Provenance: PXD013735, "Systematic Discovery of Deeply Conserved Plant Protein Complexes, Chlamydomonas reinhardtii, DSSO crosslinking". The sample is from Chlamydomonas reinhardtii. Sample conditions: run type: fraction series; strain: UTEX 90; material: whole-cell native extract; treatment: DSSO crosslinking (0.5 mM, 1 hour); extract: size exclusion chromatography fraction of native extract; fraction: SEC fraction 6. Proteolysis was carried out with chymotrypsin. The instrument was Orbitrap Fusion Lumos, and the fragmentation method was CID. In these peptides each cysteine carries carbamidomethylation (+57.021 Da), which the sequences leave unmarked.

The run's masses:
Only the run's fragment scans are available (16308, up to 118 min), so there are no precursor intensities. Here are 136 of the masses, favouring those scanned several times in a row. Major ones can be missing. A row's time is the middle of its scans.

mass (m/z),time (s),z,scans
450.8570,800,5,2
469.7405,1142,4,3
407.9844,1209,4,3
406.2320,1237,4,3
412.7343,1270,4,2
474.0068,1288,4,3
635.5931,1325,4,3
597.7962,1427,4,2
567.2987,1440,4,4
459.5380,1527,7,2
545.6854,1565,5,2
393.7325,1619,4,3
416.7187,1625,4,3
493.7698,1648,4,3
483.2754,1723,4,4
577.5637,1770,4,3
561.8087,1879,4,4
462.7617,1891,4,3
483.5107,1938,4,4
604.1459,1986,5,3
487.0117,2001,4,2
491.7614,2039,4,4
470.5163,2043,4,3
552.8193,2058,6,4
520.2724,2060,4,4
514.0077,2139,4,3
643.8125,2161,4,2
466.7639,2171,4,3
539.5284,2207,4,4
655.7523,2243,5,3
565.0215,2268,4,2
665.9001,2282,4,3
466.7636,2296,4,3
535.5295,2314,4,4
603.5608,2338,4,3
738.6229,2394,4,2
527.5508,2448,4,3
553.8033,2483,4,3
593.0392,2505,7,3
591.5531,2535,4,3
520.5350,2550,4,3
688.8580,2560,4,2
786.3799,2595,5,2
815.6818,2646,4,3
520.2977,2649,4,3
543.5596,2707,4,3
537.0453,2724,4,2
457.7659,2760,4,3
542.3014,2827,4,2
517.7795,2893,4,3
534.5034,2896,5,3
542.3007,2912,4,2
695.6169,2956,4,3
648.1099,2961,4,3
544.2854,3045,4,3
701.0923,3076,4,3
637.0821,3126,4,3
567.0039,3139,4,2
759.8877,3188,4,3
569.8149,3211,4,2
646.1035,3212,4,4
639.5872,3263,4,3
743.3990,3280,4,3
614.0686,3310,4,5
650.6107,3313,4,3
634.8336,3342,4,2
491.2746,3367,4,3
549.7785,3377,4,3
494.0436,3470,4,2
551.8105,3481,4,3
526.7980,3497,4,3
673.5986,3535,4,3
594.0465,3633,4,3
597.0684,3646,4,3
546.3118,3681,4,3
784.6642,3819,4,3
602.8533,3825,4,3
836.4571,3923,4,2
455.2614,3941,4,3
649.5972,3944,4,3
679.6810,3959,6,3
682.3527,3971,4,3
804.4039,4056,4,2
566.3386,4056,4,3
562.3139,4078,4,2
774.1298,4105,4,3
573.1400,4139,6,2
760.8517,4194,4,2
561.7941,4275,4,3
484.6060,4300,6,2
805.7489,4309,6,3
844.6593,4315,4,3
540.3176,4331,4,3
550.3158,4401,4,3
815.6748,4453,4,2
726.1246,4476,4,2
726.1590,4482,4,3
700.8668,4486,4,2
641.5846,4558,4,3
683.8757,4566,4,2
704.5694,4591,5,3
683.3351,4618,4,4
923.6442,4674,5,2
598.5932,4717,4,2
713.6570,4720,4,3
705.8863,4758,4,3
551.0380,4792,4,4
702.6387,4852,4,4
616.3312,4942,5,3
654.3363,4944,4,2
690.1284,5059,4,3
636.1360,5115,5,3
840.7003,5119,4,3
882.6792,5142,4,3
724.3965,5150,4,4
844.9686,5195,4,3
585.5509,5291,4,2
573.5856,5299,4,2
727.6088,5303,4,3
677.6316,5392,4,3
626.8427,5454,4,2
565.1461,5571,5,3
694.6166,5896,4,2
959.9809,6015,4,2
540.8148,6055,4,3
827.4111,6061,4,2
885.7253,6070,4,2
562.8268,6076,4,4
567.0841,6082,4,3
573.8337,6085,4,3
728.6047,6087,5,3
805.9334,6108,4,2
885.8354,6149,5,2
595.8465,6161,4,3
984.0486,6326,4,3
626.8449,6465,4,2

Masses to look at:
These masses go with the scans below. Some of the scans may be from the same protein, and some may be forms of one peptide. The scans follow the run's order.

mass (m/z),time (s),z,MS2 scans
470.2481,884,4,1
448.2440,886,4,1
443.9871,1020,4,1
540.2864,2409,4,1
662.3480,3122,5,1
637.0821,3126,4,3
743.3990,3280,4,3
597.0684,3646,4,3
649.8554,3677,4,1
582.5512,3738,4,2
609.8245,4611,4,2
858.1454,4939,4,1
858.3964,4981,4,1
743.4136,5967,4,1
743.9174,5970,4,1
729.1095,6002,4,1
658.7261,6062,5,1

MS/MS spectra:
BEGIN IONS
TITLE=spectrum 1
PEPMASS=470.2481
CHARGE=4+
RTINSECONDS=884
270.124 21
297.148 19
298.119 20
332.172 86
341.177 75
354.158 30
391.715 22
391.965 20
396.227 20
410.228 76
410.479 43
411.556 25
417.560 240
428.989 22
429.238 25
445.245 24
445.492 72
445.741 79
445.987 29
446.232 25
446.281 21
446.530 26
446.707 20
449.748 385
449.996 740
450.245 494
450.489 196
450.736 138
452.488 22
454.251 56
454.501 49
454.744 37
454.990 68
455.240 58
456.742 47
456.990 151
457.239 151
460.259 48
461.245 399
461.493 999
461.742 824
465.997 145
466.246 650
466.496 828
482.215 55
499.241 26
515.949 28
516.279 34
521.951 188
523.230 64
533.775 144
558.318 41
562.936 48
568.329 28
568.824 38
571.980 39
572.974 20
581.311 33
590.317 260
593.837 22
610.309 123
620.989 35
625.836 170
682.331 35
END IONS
Peptide call: QWGQKAIGRKTTGSGRM(ox) - 90%
From: Ribosomal protein L37 (CHLRE_10g430400v5, A8IBG1)
Fragment ions: 298.119 b2-NH3; 341.177 b6-H2O^2; 354.158 b3-H2O; 391.715 y15^4; 391.965 y15^4 M+1; 417.560 y12^3; 454.251 p-CH4SO^4; 454.501 p-CH4SO^4 M+1; 460.259 y13^3; 465.997 p-NH3^4; 482.215 b4-H2O; 521.951 y15^3; 523.230 y5; 533.775 y10^2; 558.318 y11-CH4SO^2; 568.329 b10-H2O^2; 568.824 b10-NH3^2; 581.311 y11-H2O^2; 590.317 y11^2; 593.837 y12-CH4SO^2; 610.309 b5-H2O; 625.836 y12^2; 682.331 b6-NH3

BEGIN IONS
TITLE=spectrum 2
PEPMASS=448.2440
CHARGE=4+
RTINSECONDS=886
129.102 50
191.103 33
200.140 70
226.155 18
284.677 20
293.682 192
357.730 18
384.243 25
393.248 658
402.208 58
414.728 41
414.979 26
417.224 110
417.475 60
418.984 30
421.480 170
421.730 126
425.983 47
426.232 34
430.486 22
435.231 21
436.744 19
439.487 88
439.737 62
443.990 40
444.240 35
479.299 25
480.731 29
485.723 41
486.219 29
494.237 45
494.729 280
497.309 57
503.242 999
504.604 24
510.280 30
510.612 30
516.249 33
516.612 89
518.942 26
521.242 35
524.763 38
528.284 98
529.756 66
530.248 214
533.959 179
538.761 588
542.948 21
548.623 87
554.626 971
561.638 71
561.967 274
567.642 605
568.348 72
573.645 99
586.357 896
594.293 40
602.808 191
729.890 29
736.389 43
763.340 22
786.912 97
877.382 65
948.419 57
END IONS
Peptide call: KNGFREGSEAKPKVATA - 99%
From: Ribosomal protein L37 (CHLRE_10g430400v5, A8IBG1)
Fragment ions: 191.103 y2; 200.140 int(AK); 226.155 int(KP); 284.677 y6-H2O^2; 293.682 y6^2; 357.730 y7^2; 384.243 y8-H2O^2; 393.248 y8^2; 402.208 b11^3; 426.232 int(EAKP); 443.990 p-NH3^4; 444.240 p-NH3^4 M+1; 494.237 b9-H2O^2; 494.729 b9-NH3^2; 497.309 int(PKVAT); 503.242 b9^2; 510.280 b14^3; 510.612 b14^3 M+1; 516.612 y15^3; 529.756 b10-H2O^2; 530.248 b10-NH3^2; 533.959 b15^3; 538.761 b10^2; 554.626 y16^3; 567.642 b16^3; 568.348 y6-H2O; 586.357 y6; 594.293 b11-NH3^2; 602.808 b11^2

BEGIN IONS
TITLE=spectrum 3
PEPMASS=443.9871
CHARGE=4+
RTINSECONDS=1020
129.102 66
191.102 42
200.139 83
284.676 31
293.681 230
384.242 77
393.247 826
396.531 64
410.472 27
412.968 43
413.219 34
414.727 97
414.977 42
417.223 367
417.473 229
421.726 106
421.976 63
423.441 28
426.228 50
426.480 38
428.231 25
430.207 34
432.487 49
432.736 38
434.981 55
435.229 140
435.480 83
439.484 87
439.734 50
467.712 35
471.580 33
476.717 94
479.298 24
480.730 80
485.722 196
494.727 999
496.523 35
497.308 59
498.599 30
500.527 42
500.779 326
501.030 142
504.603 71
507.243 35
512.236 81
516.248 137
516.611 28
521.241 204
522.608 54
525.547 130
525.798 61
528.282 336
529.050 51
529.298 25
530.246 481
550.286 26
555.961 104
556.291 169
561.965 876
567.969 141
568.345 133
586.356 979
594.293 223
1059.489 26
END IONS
Against scan 2, the neutral mass is about 17.03 Da lighter. Shared peaks include that scan's y2, y6, y6^2, y8^2 and y15^3. Moved by the same mass, divided by the ion's charge: scan 2's b9^2 to 494.727, b10^2 to 530.246, b11^2 to 594.293, b11^3 to 396.531, b14^3 to 504.603.
Peptide call: KN(-nh3)GFREGSEAKPKVATA - 65%
From: Ribosomal protein L37 (CHLRE_10g430400v5, A8IBG1), if the peptide is right
Fragment ions: 191.102 y2; 200.139 int(AK); 284.676 y6-H2O^2; 293.681 y6^2; 384.242 y8-H2O^2; 393.247 y8^2; 396.531 b11^3; 430.207 b4; 439.484 p-H2O^4; 439.734 p-NH3^4; 471.580 b13^3; 485.722 b9-H2O^2; 494.727 b9^2; 497.308 int(PKVAT); 504.603 b14^3; 516.611 y15^3; 521.241 b10-H2O^2; 528.282 b15^3; 530.246 b10^2; 561.965 b16^3; 568.345 y6-H2O; 586.356 y6; 594.293 b11^2; 1059.489 b10

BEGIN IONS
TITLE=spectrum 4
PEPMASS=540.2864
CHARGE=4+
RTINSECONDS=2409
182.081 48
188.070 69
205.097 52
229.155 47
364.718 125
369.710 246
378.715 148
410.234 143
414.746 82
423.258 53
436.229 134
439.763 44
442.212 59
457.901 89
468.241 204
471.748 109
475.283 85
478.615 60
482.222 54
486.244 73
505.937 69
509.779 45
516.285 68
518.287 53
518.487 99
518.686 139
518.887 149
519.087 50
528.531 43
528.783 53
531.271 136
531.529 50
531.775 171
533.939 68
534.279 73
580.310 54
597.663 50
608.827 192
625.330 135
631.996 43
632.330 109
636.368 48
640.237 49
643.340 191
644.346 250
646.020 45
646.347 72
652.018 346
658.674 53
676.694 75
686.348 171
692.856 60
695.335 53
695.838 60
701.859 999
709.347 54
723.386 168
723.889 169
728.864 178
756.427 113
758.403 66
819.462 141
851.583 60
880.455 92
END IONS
Peptide call: KAVQESIDANKPPGAKGVYW - 90%
From: Ribosomal protein (CHLRE_02g088900v5, A8I8Z4)
Fragment ions: 205.097 y1; 369.710 b7-H2O^2; 378.715 b7^2; 436.229 b8^2; 468.241 y13^3; 471.748 b9^2; 505.937 y14^3; 597.663 b18^3; 608.827 y11^2; 625.330 b6-H2O; 643.340 b6; 644.346 y12^2; 652.018 b19^3; 692.856 y13-H2O^2; 701.859 y13^2; 723.386 y6; 756.427 b7; 758.403 y14^2

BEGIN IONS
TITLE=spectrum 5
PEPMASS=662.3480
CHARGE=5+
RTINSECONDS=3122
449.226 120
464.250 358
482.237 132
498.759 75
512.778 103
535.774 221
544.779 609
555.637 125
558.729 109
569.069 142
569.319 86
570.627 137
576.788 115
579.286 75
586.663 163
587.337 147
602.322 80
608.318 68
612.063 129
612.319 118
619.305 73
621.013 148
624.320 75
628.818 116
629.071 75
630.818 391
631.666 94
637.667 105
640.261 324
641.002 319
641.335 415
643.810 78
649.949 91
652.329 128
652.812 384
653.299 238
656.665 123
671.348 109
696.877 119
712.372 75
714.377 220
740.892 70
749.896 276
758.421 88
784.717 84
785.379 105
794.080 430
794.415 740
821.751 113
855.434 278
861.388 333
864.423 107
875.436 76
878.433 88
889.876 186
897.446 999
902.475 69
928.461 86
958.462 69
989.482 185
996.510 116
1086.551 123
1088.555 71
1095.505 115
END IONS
Peptide call: GPRGLM(ox)PNPKAGTVTTDVAGTVKDFKGGKVEY isolated at M+1 - 60%
From: Ribosomal protein (CHLRE_02g088900v5, A8I8Z4), if the peptide is right
Fragment ions: 464.250 y8^2; 570.627 b17^3; 652.329 y6; 696.877 b14^2; 714.377 y13^2; 740.892 y14-H2O^2; 749.896 y14^2; 794.080 b24^3; 794.415 b24^3 M+1; 855.434 b17^2; 1086.551 y21^2

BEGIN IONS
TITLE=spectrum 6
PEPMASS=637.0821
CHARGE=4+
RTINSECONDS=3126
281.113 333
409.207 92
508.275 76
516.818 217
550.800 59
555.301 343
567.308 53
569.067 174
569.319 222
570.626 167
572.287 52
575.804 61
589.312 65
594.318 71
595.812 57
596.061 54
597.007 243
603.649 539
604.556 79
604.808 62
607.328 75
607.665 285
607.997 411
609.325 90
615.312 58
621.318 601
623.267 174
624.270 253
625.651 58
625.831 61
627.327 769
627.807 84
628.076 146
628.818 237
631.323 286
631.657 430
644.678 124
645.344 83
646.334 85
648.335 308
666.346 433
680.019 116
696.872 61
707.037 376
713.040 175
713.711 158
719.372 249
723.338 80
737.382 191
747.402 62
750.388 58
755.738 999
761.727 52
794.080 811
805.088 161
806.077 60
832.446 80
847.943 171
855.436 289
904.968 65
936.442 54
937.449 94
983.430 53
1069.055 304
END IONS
Peptide call: GPRGLM(ox)PNPKAGTVTTDVAGTVKDF - 90%
From: Ribosomal protein (CHLRE_02g088900v5, A8I8Z4)
Fragment ions: 281.113 y2; 409.207 y3; 508.275 y4; 570.626 b17^3; 603.649 b18^3; 609.325 y5; 627.327 b19^3; 646.334 b20^3; 648.335 y6-H2O; 666.346 y6; 680.019 b21^3; 696.872 b14^2; 713.040 b22^3; 719.372 y7-H2O; 737.382 y7; 747.402 b15^2; 755.738 b23^3; 794.080 b24^3; 855.436 b17^2; 904.968 b18^2; 1069.055 b22^2

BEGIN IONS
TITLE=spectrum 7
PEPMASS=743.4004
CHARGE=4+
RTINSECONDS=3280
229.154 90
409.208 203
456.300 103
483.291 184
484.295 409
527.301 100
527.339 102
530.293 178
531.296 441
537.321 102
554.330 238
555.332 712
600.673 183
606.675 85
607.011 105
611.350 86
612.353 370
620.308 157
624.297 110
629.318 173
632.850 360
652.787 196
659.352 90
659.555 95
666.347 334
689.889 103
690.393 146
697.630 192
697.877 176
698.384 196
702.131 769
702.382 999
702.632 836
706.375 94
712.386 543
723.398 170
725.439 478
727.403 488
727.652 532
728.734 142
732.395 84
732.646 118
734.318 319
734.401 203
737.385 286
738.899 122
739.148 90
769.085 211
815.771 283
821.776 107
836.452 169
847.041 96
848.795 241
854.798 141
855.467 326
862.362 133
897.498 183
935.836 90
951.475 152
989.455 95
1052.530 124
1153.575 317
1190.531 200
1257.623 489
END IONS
Compared with scan 6, the neutral mass is about 425.27 Da heavier. Shared peaks include scan 6's y3, y6 and y7. Moved by the same mass, divided by the ion's charge: that scan's b17^3 to 712.386 (b21^3 here), b19^3 to 769.085 (b23^3 here), b21^3 to 821.776 (b25^3 here), b22^3 to 854.798 (b26^3 here), b23^3 to 897.498 (b27^3 here).
Peptide call: GRVLGPRGLM(ox)PNPKAGTVTTDVAGTVKDF - 90%
From: Ribosomal protein (CHLRE_02g088900v5, A8I8Z4)
Fragment ions: 409.208 y3; 527.301 b10^2; 554.330 int(PKAGTV); 606.675 b18^3; 607.011 b18^3 M+1; 632.850 b12^2; 666.347 y6; 712.386 b21^3; 727.403 p-CH4SO^4; 727.652 p-CH4SO^4 M+1; 737.385 y7; 738.899 p-H2O^4; 739.148 p-NH3^4; 769.085 b23^3; 821.776 b25^3; 836.452 y8; 854.798 b26^3; 897.498 b27^3; 935.836 b28^3; 951.475 y9; 1052.530 y10; 1153.575 y11

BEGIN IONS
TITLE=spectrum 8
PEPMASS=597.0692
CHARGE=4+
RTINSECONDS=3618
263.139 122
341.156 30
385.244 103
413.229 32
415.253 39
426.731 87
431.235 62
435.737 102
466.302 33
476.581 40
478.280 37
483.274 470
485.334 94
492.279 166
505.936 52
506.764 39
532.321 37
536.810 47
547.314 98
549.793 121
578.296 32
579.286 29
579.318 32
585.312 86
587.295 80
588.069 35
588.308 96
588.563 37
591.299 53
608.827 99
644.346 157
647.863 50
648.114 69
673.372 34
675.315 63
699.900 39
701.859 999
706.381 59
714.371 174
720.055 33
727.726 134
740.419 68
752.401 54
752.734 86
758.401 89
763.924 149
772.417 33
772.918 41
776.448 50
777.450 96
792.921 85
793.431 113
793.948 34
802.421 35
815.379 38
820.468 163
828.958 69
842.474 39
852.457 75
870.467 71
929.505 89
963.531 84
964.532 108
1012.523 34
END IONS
Against scan 4, this peptide measures about 227.13 Da heavier. Recurring here: scan 4's y11^2, y12^2, y13^2, y14^2 and y14^3. Shifted by that mass, divided by the ion's charge: that scan's b6 to 870.467 (b8 here), b7^2 to 492.279 (b9^2 here), b8^2 to 549.793 (b10^2 here), b9^2 to 585.312 (b11^2 here), b18^3 to 673.372 (b20^3 here).
Peptide call: NLKAVQESIDANKPPGAKGVYW - 90%
From: Ribosomal protein (CHLRE_02g088900v5, A8I8Z4)
Fragment ions: 263.139 int(VY); 426.731 b8-H2O^2; 435.737 b8^2; 483.274 b9-H2O^2; 492.279 b9^2; 505.936 y14^3; 549.793 b10^2; 585.312 b11^2; 608.827 y11^2; 644.346 y12^2; 673.372 b20^3; 701.859 y13^2; 706.381 b13^2; 720.055 y20^3; 727.726 b21^3; 758.401 y14^2; 842.474 a8; 852.457 b8-H2O; 870.467 b8

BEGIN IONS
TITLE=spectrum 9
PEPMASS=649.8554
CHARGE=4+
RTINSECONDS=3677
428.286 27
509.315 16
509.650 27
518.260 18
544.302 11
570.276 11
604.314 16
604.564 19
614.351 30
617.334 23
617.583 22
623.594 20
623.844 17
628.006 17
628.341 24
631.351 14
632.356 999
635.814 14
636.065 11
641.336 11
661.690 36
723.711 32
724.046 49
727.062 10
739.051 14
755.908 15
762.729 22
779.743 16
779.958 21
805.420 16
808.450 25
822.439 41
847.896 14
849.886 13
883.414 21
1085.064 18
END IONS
Peptide call: KKLGIAPIVM(ox)SAGELESGNAGEPAKL - 60%
From: Ribulose bisphosphate carboxylase/oxygenase activase, chloroplastic (P23489), if the peptide is right
Fragment ions: 428.286 y4; 614.351 y6; 661.690 b20^3; 723.711 b22^3; 724.046 b22^3 M+1; 779.743 b24^3; 822.439 b25^3; 1085.064 b22^2

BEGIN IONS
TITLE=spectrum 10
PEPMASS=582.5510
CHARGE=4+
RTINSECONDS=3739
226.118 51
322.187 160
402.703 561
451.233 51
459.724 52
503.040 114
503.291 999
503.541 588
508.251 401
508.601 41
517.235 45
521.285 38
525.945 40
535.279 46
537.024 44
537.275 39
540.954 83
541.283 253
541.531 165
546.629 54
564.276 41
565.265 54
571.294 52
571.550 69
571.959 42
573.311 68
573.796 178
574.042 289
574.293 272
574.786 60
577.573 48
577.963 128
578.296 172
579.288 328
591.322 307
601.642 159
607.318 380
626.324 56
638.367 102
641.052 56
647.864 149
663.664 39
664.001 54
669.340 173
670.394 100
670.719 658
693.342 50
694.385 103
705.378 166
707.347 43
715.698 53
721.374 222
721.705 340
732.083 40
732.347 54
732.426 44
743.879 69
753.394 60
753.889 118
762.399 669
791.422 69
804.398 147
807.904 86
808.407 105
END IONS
Peptide call: RRVADNLADAVLDNPQAGERF - 99%
From: MI domain-containing protein (CHLRE_09g415800v5, A0A2K3DG12)
Fragment ions: 226.118 y3^2; 322.187 y2; 402.703 y7^2; 451.233 y3; 459.724 y8^2; 508.251 y4; 508.601 b14^3; 517.235 y9^2; 540.954 b15^3; 565.265 y10-NH3^2; 578.296 p-NH3^4; 579.288 y5; 591.322 b11^2; 607.318 b17^3; 626.324 b18^3; 647.864 b12^2; 669.340 b19^3; 705.378 b13^2; 707.347 y6; 721.374 b20^3; 721.705 b20^3 M+1; 753.394 b14-H2O^2; 753.889 b14-NH3^2; 762.399 b14^2; 804.398 y7; 808.407 y15^2

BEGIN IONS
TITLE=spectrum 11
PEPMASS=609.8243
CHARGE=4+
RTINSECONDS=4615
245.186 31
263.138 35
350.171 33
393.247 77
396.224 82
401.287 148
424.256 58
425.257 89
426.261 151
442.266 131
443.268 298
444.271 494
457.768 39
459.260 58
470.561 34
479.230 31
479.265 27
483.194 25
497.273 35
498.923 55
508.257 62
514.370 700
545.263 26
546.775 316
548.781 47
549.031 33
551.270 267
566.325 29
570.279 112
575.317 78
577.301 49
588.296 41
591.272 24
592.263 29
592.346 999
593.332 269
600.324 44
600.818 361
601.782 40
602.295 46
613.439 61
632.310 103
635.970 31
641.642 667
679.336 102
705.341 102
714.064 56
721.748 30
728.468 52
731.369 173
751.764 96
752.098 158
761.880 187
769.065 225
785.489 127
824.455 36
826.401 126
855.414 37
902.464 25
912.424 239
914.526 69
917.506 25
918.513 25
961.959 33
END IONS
Peptide call: TCRPGRPVNQQDIEGDVIRLL - 90%
From: Uncharacterized protein (CHLRE_12g492350v5, A0A2K3D1X5)
Fragment ions: 245.186 y2; 393.247 y7^2; 401.287 y3; 457.768 y8^2; 470.561 b12^3; 508.257 b13^3; 514.370 y4; 551.270 b14^3; 570.279 b15^3; 613.439 y5; 641.642 b17^3; 679.336 b18^3; 705.341 b12^2; 728.468 y6; 731.369 b19^3; 761.880 b13^2; 769.065 b20^3; 785.489 y7; 826.401 b14^2; 912.424 b16^2; 914.526 y8; 961.959 b17^2

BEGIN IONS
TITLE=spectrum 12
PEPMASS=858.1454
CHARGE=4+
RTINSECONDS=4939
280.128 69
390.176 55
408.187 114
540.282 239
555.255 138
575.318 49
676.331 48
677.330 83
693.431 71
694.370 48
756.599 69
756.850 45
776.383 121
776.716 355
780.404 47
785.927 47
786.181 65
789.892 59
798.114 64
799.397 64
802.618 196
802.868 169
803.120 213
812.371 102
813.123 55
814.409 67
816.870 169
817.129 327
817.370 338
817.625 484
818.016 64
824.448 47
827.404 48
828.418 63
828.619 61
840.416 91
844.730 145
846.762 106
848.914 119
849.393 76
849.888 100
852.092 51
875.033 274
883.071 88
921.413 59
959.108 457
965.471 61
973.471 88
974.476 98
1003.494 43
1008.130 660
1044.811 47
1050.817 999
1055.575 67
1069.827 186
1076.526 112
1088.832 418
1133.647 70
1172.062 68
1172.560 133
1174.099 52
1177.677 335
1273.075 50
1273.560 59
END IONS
Peptide call: RSIDAGVDASDDQQDITRGREM(ox)VDDLFQGGF - 90%
From: Ribulose bisphosphate carboxylase/oxygenase activase, chloroplastic (P23489)
Fragment ions: 280.128 y3; 390.176 y4-H2O; 408.187 y4; 555.255 y5; 814.409 b8; 844.730 b23^3; 883.071 b24^3; 921.413 b25^3; 959.108 b26^3; 1008.130 b27^3; 1050.817 b28^3; 1069.827 b29^3; 1088.832 b30^3; 1273.075 y22^2

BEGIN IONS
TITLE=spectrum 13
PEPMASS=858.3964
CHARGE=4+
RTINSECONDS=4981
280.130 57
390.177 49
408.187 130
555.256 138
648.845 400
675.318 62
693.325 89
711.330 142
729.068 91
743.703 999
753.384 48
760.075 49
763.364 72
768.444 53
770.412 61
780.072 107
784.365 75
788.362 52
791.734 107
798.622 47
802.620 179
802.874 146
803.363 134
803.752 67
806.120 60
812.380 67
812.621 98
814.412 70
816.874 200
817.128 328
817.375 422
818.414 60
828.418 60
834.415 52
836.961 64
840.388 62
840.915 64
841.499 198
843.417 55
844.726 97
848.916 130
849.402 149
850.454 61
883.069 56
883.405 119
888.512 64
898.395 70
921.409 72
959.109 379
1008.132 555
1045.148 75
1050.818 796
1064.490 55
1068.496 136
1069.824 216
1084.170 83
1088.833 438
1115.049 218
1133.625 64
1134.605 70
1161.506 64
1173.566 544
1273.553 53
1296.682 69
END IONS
Peptide call: RSIDAGVDASDDQQDITRGREM(ox)VDDLFQGGF isolated at M+1 - 90%
From: Ribulose bisphosphate carboxylase/oxygenase activase, chloroplastic (P23489)
Fragment ions: 280.130 y3; 390.177 y4-H2O; 408.187 y4; 555.256 y5; 814.412 b8; 844.726 b23^3; 883.069 b24^3; 883.405 b24^3 M+1; 898.395 y8; 921.409 b25^3; 959.109 b26^3; 1008.132 b27^3; 1050.818 b28^3; 1069.824 b29^3; 1088.833 b30^3

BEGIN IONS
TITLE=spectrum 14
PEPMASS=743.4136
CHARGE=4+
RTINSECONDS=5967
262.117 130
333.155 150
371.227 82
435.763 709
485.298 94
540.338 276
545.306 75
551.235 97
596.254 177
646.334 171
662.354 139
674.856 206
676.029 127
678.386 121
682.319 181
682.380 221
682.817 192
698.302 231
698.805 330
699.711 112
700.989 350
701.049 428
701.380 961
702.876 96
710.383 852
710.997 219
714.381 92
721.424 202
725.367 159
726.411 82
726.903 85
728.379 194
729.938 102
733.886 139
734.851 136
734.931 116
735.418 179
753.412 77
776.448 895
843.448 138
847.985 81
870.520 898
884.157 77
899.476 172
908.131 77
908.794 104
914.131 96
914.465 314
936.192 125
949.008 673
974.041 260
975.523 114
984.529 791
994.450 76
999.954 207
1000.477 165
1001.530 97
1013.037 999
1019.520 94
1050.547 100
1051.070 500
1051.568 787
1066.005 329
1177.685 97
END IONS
Peptide call: VKPPAADAAATAAAAAAGPDLSLVPPLGAIRF - 60%
From: Uncharacterized protein (CHLRE_12g492350v5, A0A2K3D1X5), if the peptide is right
Fragment ions: 435.763 y8^2; 485.298 y9^2; 662.354 b7-NH3; 701.380 b17-H2O^2; 710.383 b17^2; 776.448 y15^2; 870.520 y8; 975.523 b11-H2O; 1001.530 b23^2; 1051.070 b24^2; 1051.568 b24^2 M+1

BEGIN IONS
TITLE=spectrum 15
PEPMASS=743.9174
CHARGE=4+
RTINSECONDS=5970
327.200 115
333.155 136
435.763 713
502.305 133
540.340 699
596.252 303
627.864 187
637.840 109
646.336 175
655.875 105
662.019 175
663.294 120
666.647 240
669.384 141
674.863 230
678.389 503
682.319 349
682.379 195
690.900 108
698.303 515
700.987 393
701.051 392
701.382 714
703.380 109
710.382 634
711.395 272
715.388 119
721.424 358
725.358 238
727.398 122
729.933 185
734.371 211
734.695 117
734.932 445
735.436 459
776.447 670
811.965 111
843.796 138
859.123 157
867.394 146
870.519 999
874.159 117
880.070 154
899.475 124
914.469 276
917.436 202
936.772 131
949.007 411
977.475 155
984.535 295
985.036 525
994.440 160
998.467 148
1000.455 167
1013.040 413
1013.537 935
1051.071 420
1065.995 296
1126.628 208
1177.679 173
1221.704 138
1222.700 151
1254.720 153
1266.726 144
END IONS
Peptide call: VKPPAADAAATAAAAAAGPDLSLVPPLGAIRF isolated at M+2 - 60%
From: Uncharacterized protein (CHLRE_12g492350v5, A0A2K3D1X5), if the peptide is right
Fragment ions: 435.763 y8^2; 674.863 b16^2; 690.900 y13-NH3^2; 701.382 b17-H2O^2; 710.382 b17^2; 776.447 y15^2; 811.965 y16^2; 870.519 y8; 1051.071 b24^2

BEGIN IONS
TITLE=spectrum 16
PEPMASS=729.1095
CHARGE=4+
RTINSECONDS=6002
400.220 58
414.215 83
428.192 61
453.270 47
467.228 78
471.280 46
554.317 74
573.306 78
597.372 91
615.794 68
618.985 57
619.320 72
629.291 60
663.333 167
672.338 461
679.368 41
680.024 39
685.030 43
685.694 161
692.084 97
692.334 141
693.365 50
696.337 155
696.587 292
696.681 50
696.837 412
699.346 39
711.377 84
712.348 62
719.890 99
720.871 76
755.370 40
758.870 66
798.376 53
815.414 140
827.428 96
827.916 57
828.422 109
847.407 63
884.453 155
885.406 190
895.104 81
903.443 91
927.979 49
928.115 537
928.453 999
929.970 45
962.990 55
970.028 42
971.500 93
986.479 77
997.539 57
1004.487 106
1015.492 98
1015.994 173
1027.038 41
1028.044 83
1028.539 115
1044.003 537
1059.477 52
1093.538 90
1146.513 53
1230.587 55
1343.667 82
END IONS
Peptide call: AKDAGADVVGGDDLIEKISGGFM(ox)EFDKL - 90%
From: Ribosomal protein (CHLRE_02g088900v5, A8I8Z4)
Fragment ions: 414.215 b9^2; 618.985 b19^3; 619.320 b19^3 M+1; 629.291 b7; 696.337 y19^3; 699.346 b15^2; 758.870 y13^2; 798.376 y6; 815.414 y14^2; 827.428 b9; 827.916 b17^2; 828.422 b17^2 M+1; 884.453 b10; 885.406 b26^3; 927.979 b19^2; 928.115 b27^3; 928.453 b27^3 M+1; 1015.492 y18^2; 1015.994 y18^2 M+1; 1044.003 y19^2; 1059.477 y9; 1093.538 y20^2; 1146.513 y10

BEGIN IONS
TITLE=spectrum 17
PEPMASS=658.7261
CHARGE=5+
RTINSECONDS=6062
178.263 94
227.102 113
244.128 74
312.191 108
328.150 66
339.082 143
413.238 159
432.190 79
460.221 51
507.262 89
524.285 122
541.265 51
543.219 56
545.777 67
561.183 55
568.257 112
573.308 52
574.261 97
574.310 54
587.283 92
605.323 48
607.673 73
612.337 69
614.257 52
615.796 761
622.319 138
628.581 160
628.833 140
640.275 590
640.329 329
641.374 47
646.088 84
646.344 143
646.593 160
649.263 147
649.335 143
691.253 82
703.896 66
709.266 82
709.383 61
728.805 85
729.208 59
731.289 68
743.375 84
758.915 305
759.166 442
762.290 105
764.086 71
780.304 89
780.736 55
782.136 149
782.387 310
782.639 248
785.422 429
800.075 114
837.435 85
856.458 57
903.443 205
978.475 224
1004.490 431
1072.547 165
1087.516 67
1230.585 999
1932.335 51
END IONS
Peptide call: none found

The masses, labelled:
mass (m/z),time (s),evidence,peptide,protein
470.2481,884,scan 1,QWGQKAIGRKTTGSGRM(ox),Ribosomal protein L37 (A8IBG1)
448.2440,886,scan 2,KNGFREGSEAKPKVATA,Ribosomal protein L37 (A8IBG1)
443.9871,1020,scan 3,KN(-nh3)GFREGSEAKPKVATA (uncertain),"Ribosomal protein L37 (A8IBG1), if the peptide is right"
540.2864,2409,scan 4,KAVQESIDANKPPGAKGVYW,Ribosomal protein (A8I8Z4)
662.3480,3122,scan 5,GPRGLM(ox)PNPKAGTVTTDVAGTVKDFKGGKVEY isolated at M+1 (uncertain),"Ribosomal protein (A8I8Z4), if the peptide is right"
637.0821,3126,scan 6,GPRGLM(ox)PNPKAGTVTTDVAGTVKDF,Ribosomal protein (A8I8Z4)
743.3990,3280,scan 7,GRVLGPRGLM(ox)PNPKAGTVTTDVAGTVKDF,Ribosomal protein (A8I8Z4)
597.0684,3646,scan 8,NLKAVQESIDANKPPGAKGVYW,Ribosomal protein (A8I8Z4)
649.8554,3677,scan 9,KKLGIAPIVM(ox)SAGELESGNAGEPAKL (uncertain),"Ribulose bisphosphate carboxylase/oxygenase activase, chloroplastic (P23489), if the peptide is right"
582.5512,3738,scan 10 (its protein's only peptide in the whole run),RRVADNLADAVLDNPQAGERF,MI domain-containing protein (A0A2K3DG12) (rests on one peptide)
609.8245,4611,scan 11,TCRPGRPVNQQDIEGDVIRLL,Uncharacterized protein (A0A2K3D1X5)
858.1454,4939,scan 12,RSIDAGVDASDDQQDITRGREM(ox)VDDLFQGGF,"Ribulose bisphosphate carboxylase/oxygenase activase, chloroplastic (P23489)"
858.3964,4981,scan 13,RSIDAGVDASDDQQDITRGREM(ox)VDDLFQGGF isolated at M+1,"Ribulose bisphosphate carboxylase/oxygenase activase, chloroplastic (P23489)"
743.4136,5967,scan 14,VKPPAADAAATAAAAAAGPDLSLVPPLGAIRF (uncertain),"Uncharacterized protein (A0A2K3D1X5), if the peptide is right"
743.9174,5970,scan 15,VKPPAADAAATAAAAAAGPDLSLVPPLGAIRF isolated at M+2 (uncertain),"Uncharacterized protein (A0A2K3D1X5), if the peptide is right"
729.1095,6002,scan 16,AKDAGADVVGGDDLIEKISGGFM(ox)EFDKL,Ribosomal protein (A8I8Z4)
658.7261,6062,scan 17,unassigned,-

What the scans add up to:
- Scans 1 and 2: 2 peptides of Ribosomal protein L37 (CHLRE_10g430400v5, A8IBG1). These scans cover residues 51-67 and 78-94 of its 94 residues. Scan 3 may belong here too.
- Scans 4, 6, 7, 8 and 16: 5 peptides of Ribosomal protein (CHLRE_02g088900v5, A8I8Z4). These scans cover residues 147-174, 188-216 and 248-269 of its 297 residues. Scan 5 may belong here too.